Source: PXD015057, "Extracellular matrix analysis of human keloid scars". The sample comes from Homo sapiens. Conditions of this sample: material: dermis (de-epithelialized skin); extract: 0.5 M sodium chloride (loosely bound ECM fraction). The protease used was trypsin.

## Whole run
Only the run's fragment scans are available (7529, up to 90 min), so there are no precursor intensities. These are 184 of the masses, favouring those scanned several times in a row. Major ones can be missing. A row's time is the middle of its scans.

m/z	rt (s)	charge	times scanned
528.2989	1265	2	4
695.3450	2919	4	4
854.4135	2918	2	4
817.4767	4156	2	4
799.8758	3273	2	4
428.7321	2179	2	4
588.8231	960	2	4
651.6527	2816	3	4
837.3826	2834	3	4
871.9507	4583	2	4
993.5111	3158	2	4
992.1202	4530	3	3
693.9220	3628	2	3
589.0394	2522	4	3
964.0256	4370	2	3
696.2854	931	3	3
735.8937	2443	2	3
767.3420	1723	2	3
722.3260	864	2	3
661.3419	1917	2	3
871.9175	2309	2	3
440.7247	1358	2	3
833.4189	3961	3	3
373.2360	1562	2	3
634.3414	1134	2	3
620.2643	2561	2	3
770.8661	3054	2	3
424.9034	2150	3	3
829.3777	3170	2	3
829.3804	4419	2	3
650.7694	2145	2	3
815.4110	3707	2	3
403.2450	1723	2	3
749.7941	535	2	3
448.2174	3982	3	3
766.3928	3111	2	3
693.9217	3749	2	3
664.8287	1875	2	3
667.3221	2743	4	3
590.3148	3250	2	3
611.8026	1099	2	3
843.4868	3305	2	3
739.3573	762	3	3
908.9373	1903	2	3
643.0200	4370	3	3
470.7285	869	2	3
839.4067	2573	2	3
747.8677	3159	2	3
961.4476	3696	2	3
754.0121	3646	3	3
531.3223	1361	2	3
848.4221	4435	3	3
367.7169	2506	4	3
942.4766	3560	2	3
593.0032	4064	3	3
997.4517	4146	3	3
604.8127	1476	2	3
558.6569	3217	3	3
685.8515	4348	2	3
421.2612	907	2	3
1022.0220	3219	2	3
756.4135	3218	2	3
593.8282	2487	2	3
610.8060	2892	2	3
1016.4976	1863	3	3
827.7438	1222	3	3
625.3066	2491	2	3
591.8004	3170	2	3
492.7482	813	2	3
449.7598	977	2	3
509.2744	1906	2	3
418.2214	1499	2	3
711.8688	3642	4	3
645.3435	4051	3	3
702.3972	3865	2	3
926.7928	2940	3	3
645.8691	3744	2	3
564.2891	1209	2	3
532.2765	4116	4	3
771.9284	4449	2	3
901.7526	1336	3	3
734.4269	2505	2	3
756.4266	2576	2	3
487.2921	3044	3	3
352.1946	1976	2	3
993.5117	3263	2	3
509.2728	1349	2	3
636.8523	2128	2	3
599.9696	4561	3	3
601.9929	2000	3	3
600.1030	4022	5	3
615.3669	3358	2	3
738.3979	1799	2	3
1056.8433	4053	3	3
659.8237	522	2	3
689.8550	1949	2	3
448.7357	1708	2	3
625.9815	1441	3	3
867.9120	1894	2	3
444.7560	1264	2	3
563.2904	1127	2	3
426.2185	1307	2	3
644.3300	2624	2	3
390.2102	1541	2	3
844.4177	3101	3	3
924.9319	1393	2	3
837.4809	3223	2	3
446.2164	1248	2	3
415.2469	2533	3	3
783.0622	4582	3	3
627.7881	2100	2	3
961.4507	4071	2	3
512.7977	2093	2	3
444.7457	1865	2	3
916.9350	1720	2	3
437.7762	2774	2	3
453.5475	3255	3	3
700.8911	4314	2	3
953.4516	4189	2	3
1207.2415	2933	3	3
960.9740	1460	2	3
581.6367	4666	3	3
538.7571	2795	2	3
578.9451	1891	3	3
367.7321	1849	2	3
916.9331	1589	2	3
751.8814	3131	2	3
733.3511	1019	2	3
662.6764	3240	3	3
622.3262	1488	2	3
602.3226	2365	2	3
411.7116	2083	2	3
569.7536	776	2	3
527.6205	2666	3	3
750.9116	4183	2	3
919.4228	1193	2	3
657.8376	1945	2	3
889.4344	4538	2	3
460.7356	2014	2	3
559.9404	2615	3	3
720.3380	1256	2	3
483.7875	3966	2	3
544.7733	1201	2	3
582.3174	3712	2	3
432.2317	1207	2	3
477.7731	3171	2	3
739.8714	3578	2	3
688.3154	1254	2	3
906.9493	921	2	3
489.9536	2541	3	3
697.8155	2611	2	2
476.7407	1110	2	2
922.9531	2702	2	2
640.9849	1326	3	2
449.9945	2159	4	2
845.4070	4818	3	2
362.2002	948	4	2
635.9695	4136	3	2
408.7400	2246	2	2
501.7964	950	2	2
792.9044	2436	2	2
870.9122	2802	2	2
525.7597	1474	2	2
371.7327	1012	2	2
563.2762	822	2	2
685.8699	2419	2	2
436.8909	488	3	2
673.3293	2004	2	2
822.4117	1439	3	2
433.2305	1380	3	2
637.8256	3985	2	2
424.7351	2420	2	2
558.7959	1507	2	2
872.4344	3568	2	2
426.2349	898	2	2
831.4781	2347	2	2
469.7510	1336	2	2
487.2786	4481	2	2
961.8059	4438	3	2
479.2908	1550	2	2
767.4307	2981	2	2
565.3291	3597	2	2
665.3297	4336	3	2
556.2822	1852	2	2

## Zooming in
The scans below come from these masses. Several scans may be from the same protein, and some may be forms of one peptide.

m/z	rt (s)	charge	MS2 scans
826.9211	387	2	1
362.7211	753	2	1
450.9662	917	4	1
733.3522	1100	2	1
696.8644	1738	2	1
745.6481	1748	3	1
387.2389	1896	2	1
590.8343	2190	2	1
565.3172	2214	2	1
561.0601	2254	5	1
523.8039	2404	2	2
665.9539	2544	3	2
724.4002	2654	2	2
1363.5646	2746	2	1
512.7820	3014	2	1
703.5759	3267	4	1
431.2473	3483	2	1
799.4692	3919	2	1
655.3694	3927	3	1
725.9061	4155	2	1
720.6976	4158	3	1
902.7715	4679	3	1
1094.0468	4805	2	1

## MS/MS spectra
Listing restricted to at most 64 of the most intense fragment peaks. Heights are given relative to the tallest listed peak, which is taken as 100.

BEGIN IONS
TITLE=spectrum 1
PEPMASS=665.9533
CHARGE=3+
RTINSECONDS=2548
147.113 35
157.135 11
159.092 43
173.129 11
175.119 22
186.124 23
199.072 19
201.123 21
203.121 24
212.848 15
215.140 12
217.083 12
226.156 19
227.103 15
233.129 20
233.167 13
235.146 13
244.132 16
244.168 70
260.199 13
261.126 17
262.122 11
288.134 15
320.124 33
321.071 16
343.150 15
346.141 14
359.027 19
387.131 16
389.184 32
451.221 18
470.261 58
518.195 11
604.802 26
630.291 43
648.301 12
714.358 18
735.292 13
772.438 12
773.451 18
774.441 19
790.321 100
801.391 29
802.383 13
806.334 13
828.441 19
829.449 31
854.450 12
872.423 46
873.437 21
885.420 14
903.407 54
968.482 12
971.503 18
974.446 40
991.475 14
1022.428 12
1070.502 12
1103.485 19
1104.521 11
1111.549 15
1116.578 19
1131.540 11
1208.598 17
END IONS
Explained peaks: y1 +K 147.113; y2 +P 244.168; y4 +PE 470.261; y5 +C(cam) 630.291; y6 +C(cam) 790.321; y7 +L 903.407; y8 +A 974.446; y9 +E 1103.485; y13(2+) 806.334; b2 +WT 288.134; y2-H2O 226.156; int(C(cam)PE) 387.131; int(PYQ) 389.184; imm. W 159.092
Shortlist:
1. WTPYQGC(cam)EALC(cam)C(cam)PEPK	secure
From: C4b-binding protein alpha chain (C4BPA, P04003)

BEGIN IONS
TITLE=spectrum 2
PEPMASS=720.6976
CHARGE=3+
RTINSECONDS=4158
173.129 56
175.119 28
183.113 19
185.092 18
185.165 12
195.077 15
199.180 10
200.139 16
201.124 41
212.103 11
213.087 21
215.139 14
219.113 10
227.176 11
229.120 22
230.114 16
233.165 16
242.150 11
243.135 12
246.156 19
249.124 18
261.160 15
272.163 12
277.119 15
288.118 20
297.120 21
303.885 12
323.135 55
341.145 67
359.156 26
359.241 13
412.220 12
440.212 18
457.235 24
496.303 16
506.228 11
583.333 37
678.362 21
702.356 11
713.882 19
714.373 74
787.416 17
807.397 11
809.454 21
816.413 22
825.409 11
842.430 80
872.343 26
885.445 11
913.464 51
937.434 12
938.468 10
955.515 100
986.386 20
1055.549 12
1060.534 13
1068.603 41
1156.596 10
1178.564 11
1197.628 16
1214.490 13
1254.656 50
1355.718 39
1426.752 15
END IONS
Explained peaks: y1 +R 175.119; y2 +A 246.156; y3 +I 359.241; y4 +H 496.303; y5 +S 583.333; y6 +M 714.373; y7 +Q 842.430; y8 +L 955.515; y9 +I 1068.603; y10 +E 1197.628; y11 +G 1254.656; y12 +T 1355.718; y12(2+) 678.362; y13 +A 1426.752; y13(2+) 713.882; y14(2+) +F 787.416; b3 +ETQ 359.156; y7-NH3 825.409; b2-H2O 213.087; b3-H2O 341.145; b4-H2O 440.212; int(IL-CO) 199.180; int(VE-CO) 201.124; int(TQ-H2O) 212.103; int(EI-CO) 215.139; int(FA) 219.113; int(IL) 227.176; int(VE) 229.120; int(TQ) 230.114; int(LQ) 242.150; int(EI) 243.135; int(EF-CO) 249.124; int(EF) 277.119; int(TGE) 288.118
Shortlist:
1. ETQVEFATGEILQMSHIAR	secure
From: Hemicentin-1 (HMCN1, Q96RW7)

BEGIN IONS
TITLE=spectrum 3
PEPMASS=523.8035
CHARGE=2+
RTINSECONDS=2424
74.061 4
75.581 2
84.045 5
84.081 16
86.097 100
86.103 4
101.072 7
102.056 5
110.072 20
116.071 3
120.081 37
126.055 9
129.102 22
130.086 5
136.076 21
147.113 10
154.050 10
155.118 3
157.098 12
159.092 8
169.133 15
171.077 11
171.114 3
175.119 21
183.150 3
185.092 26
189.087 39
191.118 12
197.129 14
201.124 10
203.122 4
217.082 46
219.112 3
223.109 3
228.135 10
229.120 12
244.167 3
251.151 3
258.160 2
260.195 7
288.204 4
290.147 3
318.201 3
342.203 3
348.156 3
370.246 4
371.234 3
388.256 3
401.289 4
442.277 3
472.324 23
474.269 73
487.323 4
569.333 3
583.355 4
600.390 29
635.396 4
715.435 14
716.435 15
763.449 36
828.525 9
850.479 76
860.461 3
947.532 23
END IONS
Explained peaks: y1 +R 175.119; y2 +L 288.204; y3 +L 401.289; y4 +A 472.324; y5 +Q 600.390; y6 +Y 763.449; y7 +S 850.479; y8 +P 947.532; y8(2+) 474.269; b2 +VP 197.129; y5-NH3 583.355; a2 169.133; int(PS-CO) 157.098; int(PS) 185.092; int(PSY) 348.156; imm. Q-NH3 84.045; imm. L/I 86.097; imm. Q 101.072; imm. Y 136.076
Shortlist:
1. VPSYQALLR	secure
From: Collagen alpha-1(VI) chain (COL6A1, P12109)

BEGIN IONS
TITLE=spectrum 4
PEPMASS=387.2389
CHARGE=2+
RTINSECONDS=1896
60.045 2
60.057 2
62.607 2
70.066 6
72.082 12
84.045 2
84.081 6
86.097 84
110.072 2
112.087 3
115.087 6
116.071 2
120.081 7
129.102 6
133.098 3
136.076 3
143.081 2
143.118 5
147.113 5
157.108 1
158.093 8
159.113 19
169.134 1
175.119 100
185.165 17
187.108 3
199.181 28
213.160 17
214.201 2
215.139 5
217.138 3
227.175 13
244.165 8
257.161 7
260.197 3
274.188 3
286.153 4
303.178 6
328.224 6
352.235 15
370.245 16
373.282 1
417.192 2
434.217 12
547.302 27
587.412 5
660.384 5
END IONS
Explained peaks: y1 +R 175.119; y3 +GA 303.178; y4 +M 434.217; y5 +L 547.302; y6 +L 660.384; b2 +LL 227.175; y1-H2O 157.108; y1-NH3 158.093; y3-NH3 286.153; y4-NH3 417.192; a2 199.181; imm. L/I 86.097; imm. R-NH3 112.087
Shortlist:
1. LLLMGAR	secure
From: Apolipoprotein B-100 (APOB, P04114)

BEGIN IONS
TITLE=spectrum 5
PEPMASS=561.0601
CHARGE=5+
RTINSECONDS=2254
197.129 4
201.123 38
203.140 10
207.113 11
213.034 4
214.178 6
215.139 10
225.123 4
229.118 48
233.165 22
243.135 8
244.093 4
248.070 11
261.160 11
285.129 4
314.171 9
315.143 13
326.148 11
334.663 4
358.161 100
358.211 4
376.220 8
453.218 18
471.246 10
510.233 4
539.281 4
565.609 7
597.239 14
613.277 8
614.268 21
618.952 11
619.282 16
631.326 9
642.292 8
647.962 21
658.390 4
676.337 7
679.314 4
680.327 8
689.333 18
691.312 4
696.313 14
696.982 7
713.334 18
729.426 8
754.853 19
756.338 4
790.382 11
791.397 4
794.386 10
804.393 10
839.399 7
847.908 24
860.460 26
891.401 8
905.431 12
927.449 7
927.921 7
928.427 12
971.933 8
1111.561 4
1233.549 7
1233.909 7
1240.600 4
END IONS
Explained peaks: y3 +TQK 376.220; y4 +Y 539.281; y5 +H 676.337; y6 +N 790.382; y7 +H 927.449; y9 +AL 1111.561; y10 +E 1240.600; y11(2+) +H 689.333; y12(2+) +M 754.853; y13(2+) +V 804.393; y14(2+) +S 847.908; y14(3+) 565.609; y15(2+) +C(cam) 927.921; y15(3+) 618.952; y16(3+) +S 647.962; y17(3+) +F 696.982; b2 +WQ 315.143; b5 +QGN 614.268; b6 +V 713.334; y3-H2O 358.211; y11-H2O(2+) 680.327; y14-NH3(2+) 839.399; b5-NH3 597.239; b6-NH3 696.313; int(EAL) 314.171; y15(3+) isotope 619.282; y15(2+) isotope 928.427
Shortlist:
1. WQQGNVFSC(cam)SVMHEALHNHYTQK	secure
From: Immunoglobulin gamma-1 heavy chain (P0DOX5) (or a close relative)

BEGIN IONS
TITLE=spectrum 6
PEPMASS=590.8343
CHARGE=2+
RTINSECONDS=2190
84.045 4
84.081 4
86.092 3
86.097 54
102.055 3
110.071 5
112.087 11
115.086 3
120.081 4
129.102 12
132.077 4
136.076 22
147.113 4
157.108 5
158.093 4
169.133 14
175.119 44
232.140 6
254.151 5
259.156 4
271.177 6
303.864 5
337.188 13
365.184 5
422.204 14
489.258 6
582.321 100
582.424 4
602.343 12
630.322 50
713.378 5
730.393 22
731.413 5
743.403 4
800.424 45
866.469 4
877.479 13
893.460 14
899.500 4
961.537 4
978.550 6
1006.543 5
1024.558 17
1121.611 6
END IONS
Explained peaks: y1 +R 175.119; y7 877.479; y8 +F 1024.558; b4 489.258; b5 +L 602.343; b6 +Q 730.393; b7 +Y 893.460; b8 +L 1006.543; y1-H2O 157.108; y1-NH3 158.093; y2-NH3 271.177; b6-NH3 713.378; a8 978.550; prec-NH3(2+) 582.321; imm. Q-NH3 84.045; imm. L/I 86.097; imm. R-NH3 112.087; imm. F 120.081; imm. Y 136.076
Shortlist:
1. RFNALQYLR	secure
From: Lumican (LUM, P51884)

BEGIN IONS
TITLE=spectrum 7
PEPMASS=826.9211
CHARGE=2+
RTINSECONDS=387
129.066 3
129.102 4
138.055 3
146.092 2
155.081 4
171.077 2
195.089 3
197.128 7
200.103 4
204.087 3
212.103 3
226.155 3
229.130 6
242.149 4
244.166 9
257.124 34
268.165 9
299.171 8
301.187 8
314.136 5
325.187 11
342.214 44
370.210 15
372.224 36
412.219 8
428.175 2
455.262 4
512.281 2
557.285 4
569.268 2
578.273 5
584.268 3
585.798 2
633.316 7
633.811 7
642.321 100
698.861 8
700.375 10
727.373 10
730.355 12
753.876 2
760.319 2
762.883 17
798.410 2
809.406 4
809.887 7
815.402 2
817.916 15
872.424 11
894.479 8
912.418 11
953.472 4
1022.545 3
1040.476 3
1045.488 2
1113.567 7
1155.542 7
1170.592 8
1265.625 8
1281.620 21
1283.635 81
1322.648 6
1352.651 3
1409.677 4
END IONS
Explained peaks: y11 1283.635; y11(2+) 642.321; y12(2+) +L 698.861; y13(2+) +Q 762.883; b2 +QQ 257.124; b3 +L 370.210; b13(2+) 753.876; y1-H2O 129.102; y11-H2O 1265.625; y11-H2O(2+) 633.316; y11-NH3(2+) 633.811; a2 229.130; a3 342.214; prec-H2O(2+) 817.916; int(QL) 242.149
Shortlist:
1. QQLQMEVKM(ox)LSSSK	outside chance
2. QQLQM(ox)EVKMLSSSK	outside chance
The fragments leave the site open.
From: Ski-like protein (SKIL, P12757), if the peptide is right

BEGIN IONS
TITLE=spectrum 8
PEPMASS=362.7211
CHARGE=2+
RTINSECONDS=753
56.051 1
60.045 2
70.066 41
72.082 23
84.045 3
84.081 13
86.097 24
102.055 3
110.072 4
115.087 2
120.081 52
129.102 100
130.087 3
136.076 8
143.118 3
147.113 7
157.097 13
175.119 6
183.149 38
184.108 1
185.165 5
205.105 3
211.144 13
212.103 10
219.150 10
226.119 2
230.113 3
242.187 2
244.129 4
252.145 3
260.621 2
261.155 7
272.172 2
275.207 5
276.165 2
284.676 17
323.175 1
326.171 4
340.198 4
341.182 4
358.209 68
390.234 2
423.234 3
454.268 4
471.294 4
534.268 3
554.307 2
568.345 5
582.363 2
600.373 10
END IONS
Explained peaks: y1 +K 147.113; y2 +N 261.155; y3 +P 358.209; y4 +I 471.294; y5 +P 568.345; y5(2+) 284.676; b2 +GV 157.097; y1-NH3 130.087; y2-NH3 244.129; y3-H2O 340.198; y3-NH3 341.182; y4-NH3 454.268; y5-NH3(2+) 276.165; a2 129.102; int(PI-CO) 183.149; int(PN-CO) 184.108; int(PI) 211.144; int(PN) 212.103; imm. P 70.066; imm. V 72.082; imm. K-NH3 84.081; imm. L/I 86.097
Shortlist:
1. GVPIPNK	secure
From: Alpha-2-macroglobulin (A2M, P01023) (or a close relative)

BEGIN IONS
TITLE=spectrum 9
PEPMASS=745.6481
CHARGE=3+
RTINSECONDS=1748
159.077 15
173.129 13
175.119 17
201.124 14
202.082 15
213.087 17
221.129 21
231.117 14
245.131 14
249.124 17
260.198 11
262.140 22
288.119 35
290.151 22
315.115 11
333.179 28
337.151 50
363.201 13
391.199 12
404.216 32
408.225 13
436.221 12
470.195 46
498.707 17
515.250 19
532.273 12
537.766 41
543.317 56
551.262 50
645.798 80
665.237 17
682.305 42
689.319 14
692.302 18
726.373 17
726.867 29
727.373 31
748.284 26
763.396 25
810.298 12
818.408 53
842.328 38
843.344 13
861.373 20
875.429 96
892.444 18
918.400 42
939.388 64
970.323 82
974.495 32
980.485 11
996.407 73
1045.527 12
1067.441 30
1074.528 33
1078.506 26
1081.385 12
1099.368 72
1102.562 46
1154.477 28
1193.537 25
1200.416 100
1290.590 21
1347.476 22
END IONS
Explained peaks: y1 +R 175.119; y3 +TS 363.201; y5 +GM 551.262; y6 +M 682.305; y7 +C(cam) 842.328; y8 +P 939.388; y8(2+) 470.195; y9 +G 996.407; y9(2+) 498.707; y10 +A 1067.441; y11 +S 1154.477; b6 748.284; b7 +L 861.373; b8 +G 918.400; int(GPC(cam)) 315.115
Shortlist:
1. KEDSC(cam)QLGYSAGPC(cam)MGMTSR	secure
From: Protein AMBP (AMBP, P02760)

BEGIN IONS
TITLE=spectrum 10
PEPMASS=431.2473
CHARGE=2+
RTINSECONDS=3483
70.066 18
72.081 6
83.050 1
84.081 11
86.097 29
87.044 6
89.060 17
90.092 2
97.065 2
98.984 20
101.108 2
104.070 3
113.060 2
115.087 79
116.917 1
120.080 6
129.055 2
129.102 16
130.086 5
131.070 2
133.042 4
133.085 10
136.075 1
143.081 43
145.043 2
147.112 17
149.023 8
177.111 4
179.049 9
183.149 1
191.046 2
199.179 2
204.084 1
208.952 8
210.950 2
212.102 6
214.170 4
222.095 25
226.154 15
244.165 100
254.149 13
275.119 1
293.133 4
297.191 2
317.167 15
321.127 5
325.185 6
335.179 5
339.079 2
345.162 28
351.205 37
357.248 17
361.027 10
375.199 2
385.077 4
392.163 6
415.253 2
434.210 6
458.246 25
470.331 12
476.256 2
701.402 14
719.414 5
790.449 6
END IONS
Explained peaks: y1 +K 147.112; y6 719.414; y7 +A 790.449; b2 +AA 143.081; b4 +MA 345.162; b5 +L 458.246; y1-H2O 129.102; y1-NH3 130.086; y6-H2O 701.402; y6-H2O(2+) 351.205; a2 115.087; a4 317.167; imm. K-NH3 84.081; imm. L/I 86.097; imm. K 101.108
Shortlist:
1. AAMALEKK	probable
From: Ferritin light chain (FTL, P02792)

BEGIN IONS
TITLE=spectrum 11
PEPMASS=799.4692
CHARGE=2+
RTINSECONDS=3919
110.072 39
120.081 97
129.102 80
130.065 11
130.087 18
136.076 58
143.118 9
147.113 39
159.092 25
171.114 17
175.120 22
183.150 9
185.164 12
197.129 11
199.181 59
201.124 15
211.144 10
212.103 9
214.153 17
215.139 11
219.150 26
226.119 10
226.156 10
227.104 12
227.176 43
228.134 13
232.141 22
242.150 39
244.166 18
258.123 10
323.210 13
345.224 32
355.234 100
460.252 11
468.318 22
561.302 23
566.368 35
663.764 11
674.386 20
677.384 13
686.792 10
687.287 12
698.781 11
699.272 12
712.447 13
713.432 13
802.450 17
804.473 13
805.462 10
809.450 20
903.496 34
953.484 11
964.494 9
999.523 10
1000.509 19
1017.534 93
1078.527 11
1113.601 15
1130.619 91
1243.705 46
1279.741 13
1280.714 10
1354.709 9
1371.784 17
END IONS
Explained peaks: y1 +R 175.120; y2 +G 232.141; y3 +I 345.224; y4 +D 460.252; y5 +T 561.302; y6 +I 674.386; y7 +Q 802.450; y8 +T 903.496; y9 +N 1017.534; y10 +L 1130.619; y11 +I 1243.705; b2 +IL 227.176; b3 +Q 355.234; b4 +I 468.318; y9-H2O 999.523; y9-NH3 1000.509; y10-NH3 1113.601; y12-H2O(2+) 677.384; a2 199.181; int(IG-CO) 143.118; int(IG) 171.114; int(IT-H2O) 197.129; int(IT) 215.139; int(LN) 228.134; int(LQ) 242.150
Shortlist:
1. ILQILNTQITDIGR	secure
From: Hemicentin-1 (HMCN1, Q96RW7)

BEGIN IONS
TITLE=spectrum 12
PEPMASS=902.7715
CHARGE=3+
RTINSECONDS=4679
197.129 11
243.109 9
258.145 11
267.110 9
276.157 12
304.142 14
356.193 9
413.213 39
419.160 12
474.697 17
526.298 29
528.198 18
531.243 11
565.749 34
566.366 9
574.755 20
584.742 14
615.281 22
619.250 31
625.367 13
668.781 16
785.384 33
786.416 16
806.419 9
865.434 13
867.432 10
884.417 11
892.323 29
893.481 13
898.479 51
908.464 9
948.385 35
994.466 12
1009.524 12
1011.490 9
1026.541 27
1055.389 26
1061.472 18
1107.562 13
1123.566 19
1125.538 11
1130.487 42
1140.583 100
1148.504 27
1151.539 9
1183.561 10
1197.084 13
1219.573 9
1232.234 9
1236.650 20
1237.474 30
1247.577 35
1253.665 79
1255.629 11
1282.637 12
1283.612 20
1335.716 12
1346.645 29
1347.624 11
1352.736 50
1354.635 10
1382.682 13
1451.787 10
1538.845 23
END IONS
Explained peaks: y2 +EK 276.157; y3 +H 413.213; y4 +L 526.298; y5 +V 625.367; y7 +LC(cam) 898.479; y8 +Q 1026.541; y9 +N 1140.583; y10 +L 1253.665; y11 +V 1352.736; y12 +V 1451.787; y13 +S 1538.845; b2 +RM(ox) 304.142; b7 892.323; b8 +Y 1055.389; b8(2+) 528.198; b9(2+) +L 584.742; y2-H2O 258.145; y8-NH3 1009.524; y9-NH3 1123.566; y10-NH3 1236.650; y11-NH3 1335.716; b10-H2O(2+) 619.250; b11-H2O(2+) 668.781; int(NQ) 243.109; int(HE) 267.110; int(LNQ) 356.193
Shortlist:
1. RM(ox)P(ox)C(cam)AEDYLSVVLNQLC(cam)VLHEK	favoured
From: Albumin (ALB, P02768), if the peptide is right

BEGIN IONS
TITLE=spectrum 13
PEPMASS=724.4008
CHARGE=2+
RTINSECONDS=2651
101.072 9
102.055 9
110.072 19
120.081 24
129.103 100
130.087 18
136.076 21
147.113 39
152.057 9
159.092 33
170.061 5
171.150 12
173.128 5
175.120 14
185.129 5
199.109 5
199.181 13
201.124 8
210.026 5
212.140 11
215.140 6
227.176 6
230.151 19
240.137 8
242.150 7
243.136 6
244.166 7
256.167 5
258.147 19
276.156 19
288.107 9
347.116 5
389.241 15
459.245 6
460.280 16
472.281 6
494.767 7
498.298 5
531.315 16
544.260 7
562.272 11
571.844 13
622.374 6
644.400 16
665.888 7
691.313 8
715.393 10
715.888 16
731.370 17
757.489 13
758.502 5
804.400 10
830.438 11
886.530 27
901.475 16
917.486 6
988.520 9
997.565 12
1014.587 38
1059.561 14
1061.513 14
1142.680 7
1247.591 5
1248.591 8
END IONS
Explained peaks: y1 +R 175.120; y5 691.313; y6 +L 804.400; b5 644.400; b6 +L 757.489; prec-H2O(2+) 715.393; prec-NH3(2+) 715.888; imm. Q 101.072
Shortlist:
1. KRIM(ox)VLDC(cam)QLR	uncertain
2. RFTPESLVEIEK	outside chance
The evidence is split between these peptides.
From: Syntaxin-binding protein 4 (STXBP4, Q6ZWJ1), if the peptide is right

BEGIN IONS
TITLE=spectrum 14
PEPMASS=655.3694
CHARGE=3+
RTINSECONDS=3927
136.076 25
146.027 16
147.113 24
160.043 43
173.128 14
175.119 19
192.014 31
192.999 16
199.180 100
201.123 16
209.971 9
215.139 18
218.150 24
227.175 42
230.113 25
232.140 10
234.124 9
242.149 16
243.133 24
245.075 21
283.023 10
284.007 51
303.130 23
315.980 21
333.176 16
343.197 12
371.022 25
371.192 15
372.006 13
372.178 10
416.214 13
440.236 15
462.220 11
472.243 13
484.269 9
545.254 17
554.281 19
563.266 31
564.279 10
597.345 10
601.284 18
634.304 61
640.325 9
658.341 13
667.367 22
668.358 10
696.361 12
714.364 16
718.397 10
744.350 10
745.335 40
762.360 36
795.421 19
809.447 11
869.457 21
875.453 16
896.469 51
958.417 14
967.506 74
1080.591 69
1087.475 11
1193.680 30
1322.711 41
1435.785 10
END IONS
Explained peaks: y1 +R 175.119; y2 +G 232.140; y4 +HA 440.236; y5 +N 554.281; y6 +L 667.367; y7 +Q 795.421; y8 +T 896.469; y9 +A 967.506; y10 +L 1080.591; y11 +I 1193.680; y11(2+) 597.345; y12 +E 1322.711; y13 +I 1435.785; y13(2+) 718.397; y17(2+) 869.457; b2 +IL 227.175; a2 199.180; int(GAI) 242.149; int(SSGA) 303.130; int(GAIE) 371.192
Shortlist:
1. ILSSGAIEILATQLNHAGR	secure
From: Hemicentin-1 (HMCN1, Q96RW7)
Probably co-isolated: TQLEELEDELQATEDAK, charge 3, m/z 654.65; its peaks: y1 147.113; y2 218.150; b2 230.113; y3 333.176; b3 343.197; y4 462.220; b4 472.243; y5 563.266; b5 601.284; y6 634.304; b6 714.364; y7 762.360; b9 1087.475

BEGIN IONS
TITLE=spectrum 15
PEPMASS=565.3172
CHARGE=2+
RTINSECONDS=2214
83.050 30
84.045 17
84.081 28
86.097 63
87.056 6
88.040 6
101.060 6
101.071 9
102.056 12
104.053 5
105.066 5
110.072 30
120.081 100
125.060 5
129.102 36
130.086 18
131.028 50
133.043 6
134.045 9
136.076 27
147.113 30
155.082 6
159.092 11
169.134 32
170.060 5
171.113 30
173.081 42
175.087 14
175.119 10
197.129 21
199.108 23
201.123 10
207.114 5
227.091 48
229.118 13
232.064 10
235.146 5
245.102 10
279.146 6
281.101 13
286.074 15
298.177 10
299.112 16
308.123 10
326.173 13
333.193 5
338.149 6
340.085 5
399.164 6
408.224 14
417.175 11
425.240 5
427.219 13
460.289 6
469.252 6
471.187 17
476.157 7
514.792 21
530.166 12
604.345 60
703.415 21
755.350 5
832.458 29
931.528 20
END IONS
Explained peaks: y1 +K 147.113; y4 +GGF 408.224; y6 +PV 604.345; y7 +V 703.415; y8 +E 832.458; y9 +V 931.528; y10(2+) +P 514.792; b2 +TP 199.108; b3 +V 298.177; b4 +E 427.219; y1-H2O 129.102; y1-NH3 130.086; y3-H2O 333.193; a2 171.113; int(PVE) 326.173; int(PVEV) 425.240; imm. E-H2O 84.045; imm. K-NH3 84.081; imm. E 102.056; imm. F 120.081
Shortlist:
1. TPVEVPVGGFK	secure
From: Plectin (PLEC, Q15149)

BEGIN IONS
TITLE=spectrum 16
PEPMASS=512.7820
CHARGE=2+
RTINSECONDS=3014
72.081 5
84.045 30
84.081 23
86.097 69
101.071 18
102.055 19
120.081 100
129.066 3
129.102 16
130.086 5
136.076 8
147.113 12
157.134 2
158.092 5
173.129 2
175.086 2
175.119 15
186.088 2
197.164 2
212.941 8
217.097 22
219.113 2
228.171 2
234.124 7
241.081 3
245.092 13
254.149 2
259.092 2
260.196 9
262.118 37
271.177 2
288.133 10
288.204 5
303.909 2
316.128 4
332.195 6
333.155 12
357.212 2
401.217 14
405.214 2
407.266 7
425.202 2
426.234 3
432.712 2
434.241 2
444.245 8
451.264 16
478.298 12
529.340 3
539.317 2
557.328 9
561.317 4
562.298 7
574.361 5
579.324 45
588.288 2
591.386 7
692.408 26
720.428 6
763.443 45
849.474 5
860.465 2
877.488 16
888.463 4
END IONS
Compared with scan 6, the neutral mass is about 156.10 Da lighter. Recurring here: scan 6's y1 and y7. Shifted by that mass: that scan's b4 to 333.155 (b3 here).
Explained peaks: y1 +R 175.119; y2 +L 288.204; y3 +Y 451.264; y4 +Q 579.324; y5 +L 692.408; y6 +A 763.443; y7 +N 877.488; b2 +FN 262.118; b3 +A 333.155; y1-NH3 158.092; y2-NH3 271.177; y3-NH3 434.241; y4-H2O 561.317; y4-NH3 562.298; y7-NH3 860.465; b2-NH3 245.092; b3-NH3 316.128; a2 234.124; int(NA) 186.088; int(LQY) 405.214; imm. Q-NH3 84.045; imm. L/I 86.097; imm. Q 101.071; imm. F 120.081; imm. Y 136.076
Shortlist:
1. FNALQYLR	secure
From: Lumican (LUM, P51884)

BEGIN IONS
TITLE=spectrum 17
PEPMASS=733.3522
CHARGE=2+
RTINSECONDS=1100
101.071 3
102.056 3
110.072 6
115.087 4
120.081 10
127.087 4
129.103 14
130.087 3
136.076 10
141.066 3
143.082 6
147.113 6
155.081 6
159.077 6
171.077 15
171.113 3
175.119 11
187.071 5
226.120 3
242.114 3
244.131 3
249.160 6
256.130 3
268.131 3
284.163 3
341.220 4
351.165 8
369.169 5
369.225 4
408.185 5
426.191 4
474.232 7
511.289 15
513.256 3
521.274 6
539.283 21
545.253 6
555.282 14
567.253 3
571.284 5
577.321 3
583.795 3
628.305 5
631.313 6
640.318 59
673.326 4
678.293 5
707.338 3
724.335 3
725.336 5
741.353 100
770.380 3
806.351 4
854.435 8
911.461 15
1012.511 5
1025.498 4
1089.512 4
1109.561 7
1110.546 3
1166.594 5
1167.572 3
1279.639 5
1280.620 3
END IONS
Explained peaks: no assignments
Shortlist: none found

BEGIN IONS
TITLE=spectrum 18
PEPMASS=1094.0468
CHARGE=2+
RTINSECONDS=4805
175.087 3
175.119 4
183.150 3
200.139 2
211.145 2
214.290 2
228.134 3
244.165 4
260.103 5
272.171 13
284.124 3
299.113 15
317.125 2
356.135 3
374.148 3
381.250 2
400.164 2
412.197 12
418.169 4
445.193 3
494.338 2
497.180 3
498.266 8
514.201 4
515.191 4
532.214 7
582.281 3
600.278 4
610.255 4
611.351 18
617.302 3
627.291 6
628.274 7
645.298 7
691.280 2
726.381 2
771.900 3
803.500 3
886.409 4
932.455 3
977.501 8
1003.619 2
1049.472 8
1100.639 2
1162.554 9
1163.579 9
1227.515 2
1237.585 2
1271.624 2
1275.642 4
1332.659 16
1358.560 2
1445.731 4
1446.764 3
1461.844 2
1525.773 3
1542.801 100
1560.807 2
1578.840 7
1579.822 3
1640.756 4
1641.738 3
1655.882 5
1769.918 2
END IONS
Explained peaks: y1 +R 175.119; y2 +P 272.171; y4 +PE 498.266; y5 +L 611.351; y6 +D 726.381; y7 +C(cam) 886.409; y8 +Y 1049.472; y9 +L 1162.554; y10 +L 1275.642; y11 +G 1332.659; y12 +I 1445.731; y13 +P 1542.801; y13(2+) 771.900; y14 +I 1655.882; y15 +N 1769.918; b4 418.169; b5 +N 532.214; b6 +I 645.298; y13-NH3 1525.773; y16-H2O(2+) 977.501; b4-H2O 400.164; b5-H2O 514.201; b5-NH3 515.191; b6-H2O 627.291; b6-NH3 628.274; a6 617.302; int(IP-CO) 183.150; int(NI-CO) 200.139; int(IP) 211.145; int(NI) 228.134; int(GW(ox)) 260.103; int(W(ox)N) 317.125; int(GW(ox)N) 374.148; int(IPIG) 381.250
Shortlist:
1. SAGW(ox)NIPIGLLYC(cam)DLPEPR	favoured
From: Serotransferrin (TF, P02787), if the peptide is right

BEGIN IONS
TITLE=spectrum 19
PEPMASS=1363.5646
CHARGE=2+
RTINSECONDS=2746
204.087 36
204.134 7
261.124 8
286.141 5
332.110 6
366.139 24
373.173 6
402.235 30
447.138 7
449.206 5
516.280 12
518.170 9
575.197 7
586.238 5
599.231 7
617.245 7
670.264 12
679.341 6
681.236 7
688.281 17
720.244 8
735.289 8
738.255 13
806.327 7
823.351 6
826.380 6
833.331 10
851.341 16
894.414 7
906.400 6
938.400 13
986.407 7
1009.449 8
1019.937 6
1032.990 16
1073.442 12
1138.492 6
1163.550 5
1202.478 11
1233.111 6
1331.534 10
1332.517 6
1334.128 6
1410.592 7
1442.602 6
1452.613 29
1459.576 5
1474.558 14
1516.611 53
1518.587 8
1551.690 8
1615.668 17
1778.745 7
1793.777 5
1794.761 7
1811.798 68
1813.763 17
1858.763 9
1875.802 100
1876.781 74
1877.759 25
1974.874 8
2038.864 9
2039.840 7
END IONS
Explained peaks: y2 +GK 204.134; y4 +PT 402.235; y5 +N 516.280; y6 +Y 679.341; y7 +M(ox) 826.380; y8 +C(cam) 986.407; y9 +S 1073.442; y10 +E 1202.478; y11 +E 1331.534; y12 +Q 1459.576; y13 +G 1516.611; y14 +V 1615.668; y15 +Y 1778.745; y16 +P 1875.802; y16(2+) 938.400; y17 +Y 2038.864; y17(2+) 1019.937; b3 +GID 286.141; b4 +S 373.173; b6 +ED 617.245; b7 +A 688.281; b8 +Y 851.341; y9-CH4SO 1009.449; y10-CH4SO 1138.492; y13-CH4SO 1452.613; y14-CH4SO 1551.690; y16-CH4SO 1811.798; y16-NH3 1858.763; y16-CH4SO(2+) 906.400; b6-H2O 599.231; b7-H2O 670.264; b8-H2O 833.331; a8 823.351; int(YP) 261.124; int(DSE) 332.110; int(DSED) 447.138
Shortlist:
1. GIDSEDAYPYVGQEESC(cam)M(ox)YNPTGK	secure
From: Cathepsin K (CTSK, P43235)

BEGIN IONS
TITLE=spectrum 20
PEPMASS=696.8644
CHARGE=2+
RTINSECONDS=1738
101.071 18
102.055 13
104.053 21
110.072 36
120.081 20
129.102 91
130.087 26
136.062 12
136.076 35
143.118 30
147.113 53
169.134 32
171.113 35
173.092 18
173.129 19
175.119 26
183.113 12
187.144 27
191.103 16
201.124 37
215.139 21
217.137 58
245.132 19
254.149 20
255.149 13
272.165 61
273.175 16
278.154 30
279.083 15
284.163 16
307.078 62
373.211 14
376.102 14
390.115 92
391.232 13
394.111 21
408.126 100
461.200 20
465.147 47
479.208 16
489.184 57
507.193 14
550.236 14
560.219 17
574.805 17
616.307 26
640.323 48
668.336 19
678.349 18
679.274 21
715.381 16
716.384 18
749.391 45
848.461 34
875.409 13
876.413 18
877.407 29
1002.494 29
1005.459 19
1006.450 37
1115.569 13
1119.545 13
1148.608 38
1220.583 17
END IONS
Explained peaks: y1 +K 147.113; y2 +M 278.154; y3 +L 391.232; y6 +SEA 678.349; y7 +A 749.391; y8 +V 848.461; y11 +GDK 1148.608; y11(2+) 574.805; y12(2+) +M 640.323; b2 +IM 245.132; b7 715.381; b10 +SEA 1002.494; b11 +L 1115.569; y1-H2O 129.102; y1-NH3 130.087; a2 217.137; imm. E 102.055; imm. M 104.053
Shortlist:
1. IMGDKVASEALMK	secure
From: Periostin (POSTN, Q15063)

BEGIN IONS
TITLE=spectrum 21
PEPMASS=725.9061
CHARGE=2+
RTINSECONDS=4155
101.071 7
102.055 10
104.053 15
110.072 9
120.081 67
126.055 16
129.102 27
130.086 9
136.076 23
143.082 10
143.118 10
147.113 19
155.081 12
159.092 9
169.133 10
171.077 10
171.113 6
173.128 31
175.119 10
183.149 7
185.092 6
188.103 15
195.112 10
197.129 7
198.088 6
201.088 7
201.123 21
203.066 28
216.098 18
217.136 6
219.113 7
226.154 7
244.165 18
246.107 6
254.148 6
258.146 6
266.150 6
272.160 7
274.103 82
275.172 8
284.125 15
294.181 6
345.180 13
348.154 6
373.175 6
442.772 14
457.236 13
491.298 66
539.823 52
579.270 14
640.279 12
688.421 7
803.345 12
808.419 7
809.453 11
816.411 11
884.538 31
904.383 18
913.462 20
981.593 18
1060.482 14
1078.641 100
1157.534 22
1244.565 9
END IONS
Explained peaks: y1 +R 175.119; y5 688.421; y7 +PV 884.538; y7(2+) 442.772; y8 +P 981.593; y8(2+) 491.298; y9 +P 1078.641; y9(2+) 539.823; b2 +SD 203.066; b3 +A 274.103; b4 +V 373.175; a3 246.107; int(VPP) 294.181; imm. W 159.092
Shortlist:
1. SDAVPPPVITWLR	secure
From: Hemicentin-1 (HMCN1, Q96RW7)

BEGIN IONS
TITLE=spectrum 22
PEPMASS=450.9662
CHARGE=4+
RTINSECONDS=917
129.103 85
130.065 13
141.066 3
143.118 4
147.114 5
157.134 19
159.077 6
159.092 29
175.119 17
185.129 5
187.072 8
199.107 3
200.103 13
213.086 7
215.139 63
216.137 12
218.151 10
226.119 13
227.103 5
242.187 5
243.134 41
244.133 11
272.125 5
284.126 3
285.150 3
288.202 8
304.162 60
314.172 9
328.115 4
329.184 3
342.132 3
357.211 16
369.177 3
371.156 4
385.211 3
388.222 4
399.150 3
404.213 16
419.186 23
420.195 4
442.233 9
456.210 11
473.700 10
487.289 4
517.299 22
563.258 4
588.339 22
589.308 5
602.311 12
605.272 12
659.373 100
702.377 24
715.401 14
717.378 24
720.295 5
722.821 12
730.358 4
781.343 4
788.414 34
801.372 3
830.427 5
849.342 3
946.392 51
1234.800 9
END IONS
Explained peaks: y1 +R 175.119; y2 +E 304.162; y3 +D 419.186; y4 +W 605.272; y5 +D 720.295; y6 +E 849.342; y7 +P 946.392; y7(2+) 473.700; y12(2+) 722.821; y14(3+) +KD 563.258; b2 +IK 242.187; b3 +D 357.211; b5(2+) +PD 285.150; int(PDA) 284.126; int(DPD) 328.115; int(PED) 342.132; int(PDAS) 371.156; int(DPDA) 399.150; int(SKPE) 442.233; int(KDPD) 456.210; imm. W 159.092
Shortlist:
1. IKDPDASKPEDWDER	secure
From: Calreticulin (CALR, P27797)
Probably co-isolated: LEAALGEAK, charge 2, m/z 451.25; its peaks: y1 147.114; y2 218.151; b2 243.134; b3 314.172; b4 385.211; y4 404.213; y5 517.299; y6 588.339; y7 659.373; y8 788.414

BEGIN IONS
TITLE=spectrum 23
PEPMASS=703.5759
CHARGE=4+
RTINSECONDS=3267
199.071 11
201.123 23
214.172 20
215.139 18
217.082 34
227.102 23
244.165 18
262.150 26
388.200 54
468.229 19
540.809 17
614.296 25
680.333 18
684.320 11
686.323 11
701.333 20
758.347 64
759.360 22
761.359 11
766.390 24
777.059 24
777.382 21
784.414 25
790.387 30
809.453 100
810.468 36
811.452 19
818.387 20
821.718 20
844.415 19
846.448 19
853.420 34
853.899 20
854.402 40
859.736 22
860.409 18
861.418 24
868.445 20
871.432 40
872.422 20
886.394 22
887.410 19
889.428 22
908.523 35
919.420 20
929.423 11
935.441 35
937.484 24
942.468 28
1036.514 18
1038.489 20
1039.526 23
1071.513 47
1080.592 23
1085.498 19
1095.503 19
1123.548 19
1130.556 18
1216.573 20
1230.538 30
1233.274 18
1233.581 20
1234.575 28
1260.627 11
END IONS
Explained peaks: b4 388.200; b6 +PE 614.296; b7 +S 701.333; b8 +G 758.347; b9 +L 871.432; b10 +A 942.468; b11 +E 1071.513; b12 +Y 1234.575; b23(3+) 821.718; b24(3+) +N 859.736; y2-H2O 217.082; b5-NH3 468.229; b9-H2O 853.420; b9-NH3 854.402; b12-H2O 1216.573; b19-NH3(2+) 1036.514
Shortlist:
1. KMGAPESGLAEYLFDKHTLGDSDNES	probable
From: Ferritin heavy chain (FTH1, P02794)

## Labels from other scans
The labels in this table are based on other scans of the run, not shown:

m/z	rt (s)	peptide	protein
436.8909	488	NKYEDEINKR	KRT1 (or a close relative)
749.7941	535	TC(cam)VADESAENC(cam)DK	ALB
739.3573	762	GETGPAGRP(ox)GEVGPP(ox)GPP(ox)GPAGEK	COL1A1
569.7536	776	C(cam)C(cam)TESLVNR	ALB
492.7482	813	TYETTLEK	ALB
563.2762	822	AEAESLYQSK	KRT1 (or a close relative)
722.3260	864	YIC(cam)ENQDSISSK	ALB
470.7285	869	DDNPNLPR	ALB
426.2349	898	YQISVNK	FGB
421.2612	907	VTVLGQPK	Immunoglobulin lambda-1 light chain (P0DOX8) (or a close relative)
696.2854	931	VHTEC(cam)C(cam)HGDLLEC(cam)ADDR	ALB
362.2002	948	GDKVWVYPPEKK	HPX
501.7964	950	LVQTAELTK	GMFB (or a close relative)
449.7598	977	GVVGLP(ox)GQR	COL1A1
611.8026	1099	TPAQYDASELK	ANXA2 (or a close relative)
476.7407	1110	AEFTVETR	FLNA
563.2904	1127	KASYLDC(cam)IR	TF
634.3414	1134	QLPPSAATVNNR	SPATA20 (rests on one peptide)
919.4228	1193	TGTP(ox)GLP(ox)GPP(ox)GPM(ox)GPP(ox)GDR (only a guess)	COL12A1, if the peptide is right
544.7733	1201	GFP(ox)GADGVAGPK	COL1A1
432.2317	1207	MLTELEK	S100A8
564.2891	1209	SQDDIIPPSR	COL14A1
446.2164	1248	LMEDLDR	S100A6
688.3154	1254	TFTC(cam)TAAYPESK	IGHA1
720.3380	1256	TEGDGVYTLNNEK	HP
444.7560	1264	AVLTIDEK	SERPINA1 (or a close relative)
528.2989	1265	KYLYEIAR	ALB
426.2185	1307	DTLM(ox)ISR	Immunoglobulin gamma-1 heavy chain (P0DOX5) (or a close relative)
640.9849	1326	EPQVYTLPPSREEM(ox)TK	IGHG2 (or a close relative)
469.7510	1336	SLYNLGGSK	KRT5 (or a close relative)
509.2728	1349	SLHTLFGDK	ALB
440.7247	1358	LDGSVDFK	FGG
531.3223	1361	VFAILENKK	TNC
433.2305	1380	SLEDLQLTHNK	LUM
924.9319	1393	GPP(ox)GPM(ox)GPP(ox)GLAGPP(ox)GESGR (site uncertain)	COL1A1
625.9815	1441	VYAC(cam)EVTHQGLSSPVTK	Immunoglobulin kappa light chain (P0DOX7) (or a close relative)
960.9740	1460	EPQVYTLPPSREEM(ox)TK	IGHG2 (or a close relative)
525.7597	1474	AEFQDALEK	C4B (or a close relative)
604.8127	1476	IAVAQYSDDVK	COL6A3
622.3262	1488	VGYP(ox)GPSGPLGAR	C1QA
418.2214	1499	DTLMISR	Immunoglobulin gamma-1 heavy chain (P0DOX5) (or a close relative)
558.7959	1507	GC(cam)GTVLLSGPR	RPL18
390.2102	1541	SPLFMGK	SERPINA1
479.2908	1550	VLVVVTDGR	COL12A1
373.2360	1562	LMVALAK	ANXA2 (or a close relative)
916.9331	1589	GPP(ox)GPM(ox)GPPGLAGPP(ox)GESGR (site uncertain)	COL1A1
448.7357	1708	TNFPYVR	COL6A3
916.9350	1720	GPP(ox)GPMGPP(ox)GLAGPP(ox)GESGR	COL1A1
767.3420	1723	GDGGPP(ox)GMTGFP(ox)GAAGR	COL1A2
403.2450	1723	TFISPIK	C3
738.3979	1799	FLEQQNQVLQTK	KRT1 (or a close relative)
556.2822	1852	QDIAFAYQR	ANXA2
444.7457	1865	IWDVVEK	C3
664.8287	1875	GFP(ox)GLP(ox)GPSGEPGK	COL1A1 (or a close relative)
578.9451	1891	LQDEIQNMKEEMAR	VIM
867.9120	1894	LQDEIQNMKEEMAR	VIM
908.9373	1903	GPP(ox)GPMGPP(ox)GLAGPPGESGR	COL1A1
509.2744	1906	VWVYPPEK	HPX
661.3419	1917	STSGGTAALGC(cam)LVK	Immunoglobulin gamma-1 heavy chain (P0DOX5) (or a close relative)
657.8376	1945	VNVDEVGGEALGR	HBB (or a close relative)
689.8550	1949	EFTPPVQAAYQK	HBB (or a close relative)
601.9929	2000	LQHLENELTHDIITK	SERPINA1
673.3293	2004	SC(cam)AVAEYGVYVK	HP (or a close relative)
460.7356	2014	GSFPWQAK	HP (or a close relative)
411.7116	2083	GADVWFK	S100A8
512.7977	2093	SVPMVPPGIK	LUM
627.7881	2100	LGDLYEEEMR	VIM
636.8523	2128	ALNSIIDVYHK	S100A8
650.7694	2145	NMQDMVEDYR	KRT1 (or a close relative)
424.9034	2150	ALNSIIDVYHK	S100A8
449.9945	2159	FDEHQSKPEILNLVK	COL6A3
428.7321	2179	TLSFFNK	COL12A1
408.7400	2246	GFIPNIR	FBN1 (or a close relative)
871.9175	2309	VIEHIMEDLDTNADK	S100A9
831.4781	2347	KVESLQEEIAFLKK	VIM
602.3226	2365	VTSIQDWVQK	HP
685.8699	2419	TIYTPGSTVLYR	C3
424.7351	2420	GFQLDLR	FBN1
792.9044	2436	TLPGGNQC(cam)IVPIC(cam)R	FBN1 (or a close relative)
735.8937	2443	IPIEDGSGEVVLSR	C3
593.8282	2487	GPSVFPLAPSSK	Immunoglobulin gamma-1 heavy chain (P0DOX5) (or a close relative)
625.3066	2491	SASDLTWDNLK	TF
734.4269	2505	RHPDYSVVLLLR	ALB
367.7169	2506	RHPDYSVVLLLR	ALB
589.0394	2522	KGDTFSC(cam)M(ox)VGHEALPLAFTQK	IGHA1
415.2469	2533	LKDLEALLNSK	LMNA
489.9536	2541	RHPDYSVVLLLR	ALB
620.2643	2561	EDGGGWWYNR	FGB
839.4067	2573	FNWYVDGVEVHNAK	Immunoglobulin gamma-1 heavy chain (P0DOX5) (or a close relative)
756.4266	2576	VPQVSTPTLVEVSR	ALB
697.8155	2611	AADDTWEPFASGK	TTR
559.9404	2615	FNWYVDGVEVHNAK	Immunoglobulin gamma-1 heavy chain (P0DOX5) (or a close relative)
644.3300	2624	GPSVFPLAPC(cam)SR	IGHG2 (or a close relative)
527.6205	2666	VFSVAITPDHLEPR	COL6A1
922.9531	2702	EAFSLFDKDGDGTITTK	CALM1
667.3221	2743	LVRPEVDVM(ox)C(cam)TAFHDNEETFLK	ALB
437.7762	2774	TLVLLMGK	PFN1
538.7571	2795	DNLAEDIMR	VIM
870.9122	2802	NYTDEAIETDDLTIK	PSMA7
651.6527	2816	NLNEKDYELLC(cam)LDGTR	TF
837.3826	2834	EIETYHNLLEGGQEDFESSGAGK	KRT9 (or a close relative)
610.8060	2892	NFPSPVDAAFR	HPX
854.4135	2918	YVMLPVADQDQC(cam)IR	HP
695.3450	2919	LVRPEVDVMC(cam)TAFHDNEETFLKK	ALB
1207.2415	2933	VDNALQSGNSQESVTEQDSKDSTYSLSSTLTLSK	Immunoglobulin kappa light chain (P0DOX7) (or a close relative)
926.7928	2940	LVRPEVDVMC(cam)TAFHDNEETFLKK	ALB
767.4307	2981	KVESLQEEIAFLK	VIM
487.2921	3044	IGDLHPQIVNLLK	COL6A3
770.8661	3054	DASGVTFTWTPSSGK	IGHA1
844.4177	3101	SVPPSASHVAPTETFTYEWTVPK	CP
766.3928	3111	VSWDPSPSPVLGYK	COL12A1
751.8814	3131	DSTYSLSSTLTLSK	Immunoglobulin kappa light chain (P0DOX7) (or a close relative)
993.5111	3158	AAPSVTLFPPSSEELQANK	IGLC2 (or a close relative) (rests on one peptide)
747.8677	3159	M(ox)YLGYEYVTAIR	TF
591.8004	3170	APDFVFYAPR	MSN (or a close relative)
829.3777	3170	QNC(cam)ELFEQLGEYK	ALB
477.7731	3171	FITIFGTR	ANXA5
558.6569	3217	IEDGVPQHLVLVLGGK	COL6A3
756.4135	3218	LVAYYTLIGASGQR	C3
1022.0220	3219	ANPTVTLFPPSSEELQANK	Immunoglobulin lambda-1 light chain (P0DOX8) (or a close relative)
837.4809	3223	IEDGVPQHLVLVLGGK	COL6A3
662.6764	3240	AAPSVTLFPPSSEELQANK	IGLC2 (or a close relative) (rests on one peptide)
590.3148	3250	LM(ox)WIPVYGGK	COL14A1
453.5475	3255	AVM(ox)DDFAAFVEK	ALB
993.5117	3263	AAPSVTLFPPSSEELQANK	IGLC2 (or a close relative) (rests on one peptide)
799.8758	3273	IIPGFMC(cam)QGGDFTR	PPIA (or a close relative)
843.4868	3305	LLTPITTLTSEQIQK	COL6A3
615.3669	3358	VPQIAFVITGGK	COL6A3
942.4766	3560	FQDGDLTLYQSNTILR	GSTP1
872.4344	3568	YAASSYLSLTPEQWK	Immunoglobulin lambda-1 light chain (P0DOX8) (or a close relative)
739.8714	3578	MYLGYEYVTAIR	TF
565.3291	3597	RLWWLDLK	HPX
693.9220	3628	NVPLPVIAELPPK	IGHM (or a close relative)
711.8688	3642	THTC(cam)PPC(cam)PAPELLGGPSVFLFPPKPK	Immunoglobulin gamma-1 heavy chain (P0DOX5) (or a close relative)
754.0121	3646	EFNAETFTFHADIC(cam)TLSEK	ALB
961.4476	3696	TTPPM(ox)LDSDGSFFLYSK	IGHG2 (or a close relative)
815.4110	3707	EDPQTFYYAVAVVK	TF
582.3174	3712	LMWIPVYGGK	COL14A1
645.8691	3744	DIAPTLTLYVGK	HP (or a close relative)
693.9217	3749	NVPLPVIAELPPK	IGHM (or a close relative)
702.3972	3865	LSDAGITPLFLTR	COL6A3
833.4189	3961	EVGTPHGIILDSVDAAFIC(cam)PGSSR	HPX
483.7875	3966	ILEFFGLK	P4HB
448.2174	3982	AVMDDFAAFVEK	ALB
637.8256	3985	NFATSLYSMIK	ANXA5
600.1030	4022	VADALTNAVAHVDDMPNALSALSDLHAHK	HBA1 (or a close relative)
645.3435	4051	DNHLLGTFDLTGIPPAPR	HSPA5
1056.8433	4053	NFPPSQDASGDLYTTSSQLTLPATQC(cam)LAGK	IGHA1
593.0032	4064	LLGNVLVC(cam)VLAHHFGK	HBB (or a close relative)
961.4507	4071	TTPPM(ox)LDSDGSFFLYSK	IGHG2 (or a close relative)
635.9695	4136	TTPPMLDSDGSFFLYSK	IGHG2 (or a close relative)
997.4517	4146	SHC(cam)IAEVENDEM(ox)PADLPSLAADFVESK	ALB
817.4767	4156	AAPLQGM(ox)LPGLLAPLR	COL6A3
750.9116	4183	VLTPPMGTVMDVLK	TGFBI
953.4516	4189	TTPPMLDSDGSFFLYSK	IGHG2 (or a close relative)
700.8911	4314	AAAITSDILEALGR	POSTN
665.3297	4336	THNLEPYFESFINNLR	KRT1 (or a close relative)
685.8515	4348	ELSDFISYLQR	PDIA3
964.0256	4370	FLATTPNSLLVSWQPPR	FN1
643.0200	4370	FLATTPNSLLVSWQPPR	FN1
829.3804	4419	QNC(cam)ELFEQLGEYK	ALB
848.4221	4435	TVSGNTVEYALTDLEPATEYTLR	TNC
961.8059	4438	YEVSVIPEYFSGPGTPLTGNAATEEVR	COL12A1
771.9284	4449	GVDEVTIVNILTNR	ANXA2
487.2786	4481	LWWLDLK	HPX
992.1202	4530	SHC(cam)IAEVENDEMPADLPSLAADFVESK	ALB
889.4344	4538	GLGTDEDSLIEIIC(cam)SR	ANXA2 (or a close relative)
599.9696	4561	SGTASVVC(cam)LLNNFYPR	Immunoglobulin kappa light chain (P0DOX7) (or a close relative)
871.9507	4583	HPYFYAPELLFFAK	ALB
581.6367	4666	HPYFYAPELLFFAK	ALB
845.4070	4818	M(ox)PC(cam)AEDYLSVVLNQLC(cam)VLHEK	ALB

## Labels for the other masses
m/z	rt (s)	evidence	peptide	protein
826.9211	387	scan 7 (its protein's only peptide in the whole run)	QQLQMEVKM(ox)LSSSK (only a guess)	SKIL, if the peptide is right (rests on one peptide)
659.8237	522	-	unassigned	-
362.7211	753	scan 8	GVPIPNK	A2M (or a close relative)
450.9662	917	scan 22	IKDPDASKPEDWDER	CALR
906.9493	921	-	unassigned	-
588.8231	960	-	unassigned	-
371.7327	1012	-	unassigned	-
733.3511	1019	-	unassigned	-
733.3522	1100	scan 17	unassigned	-
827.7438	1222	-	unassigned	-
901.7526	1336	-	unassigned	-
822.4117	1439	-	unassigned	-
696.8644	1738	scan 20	IMGDKVASEALMK	POSTN
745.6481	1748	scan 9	KEDSC(cam)QLGYSAGPC(cam)MGMTSR	AMBP
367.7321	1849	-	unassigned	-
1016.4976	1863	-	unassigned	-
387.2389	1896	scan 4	LLLMGAR	APOB
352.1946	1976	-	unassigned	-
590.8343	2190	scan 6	RFNALQYLR	LUM
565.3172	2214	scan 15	TPVEVPVGGFK	PLEC
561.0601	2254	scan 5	WQQGNVFSC(cam)SVMHEALHNHYTQK	Immunoglobulin gamma-1 heavy chain (P0DOX5) (or a close relative)
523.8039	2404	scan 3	VPSYQALLR	COL6A1
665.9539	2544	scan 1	WTPYQGC(cam)EALC(cam)C(cam)PEPK	C4BPA
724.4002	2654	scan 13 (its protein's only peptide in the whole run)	KRIM(ox)VLDC(cam)QLR (uncertain)	STXBP4, if the peptide is right (rests on one peptide)
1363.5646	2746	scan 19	GIDSEDAYPYVGQEESC(cam)M(ox)YNPTGK	CTSK
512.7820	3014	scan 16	FNALQYLR	LUM
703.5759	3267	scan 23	KMGAPESGLAEYLFDKHTLGDSDNES	FTH1
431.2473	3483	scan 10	AAMALEKK	FTL
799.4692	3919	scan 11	ILQILNTQITDIGR	HMCN1
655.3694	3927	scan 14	ILSSGAIEILATQLNHAGR	HMCN1
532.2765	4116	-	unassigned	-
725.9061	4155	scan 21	SDAVPPPVITWLR	HMCN1
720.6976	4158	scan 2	ETQVEFATGEILQMSHIAR	HMCN1
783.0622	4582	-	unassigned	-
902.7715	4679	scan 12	RM(ox)P(ox)C(cam)AEDYLSVVLNQLC(cam)VLHEK (uncertain)	ALB, if the peptide is right
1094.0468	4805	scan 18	SAGW(ox)NIPIGLLYC(cam)DLPEPR (uncertain)	TF, if the peptide is right

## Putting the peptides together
- Scans 2, 11, 14 and 21: 4 peptides of Hemicentin-1 (HMCN1, Q96RW7). These scans cover residues 2927-2940, 3645-3657, 3946-3964 and 4958-4976 of its 5635 residues.
- Scans 6 and 16: 2 peptides of Lumican (LUM, P51884). These scans cover residues 227-235 of its 338 residues.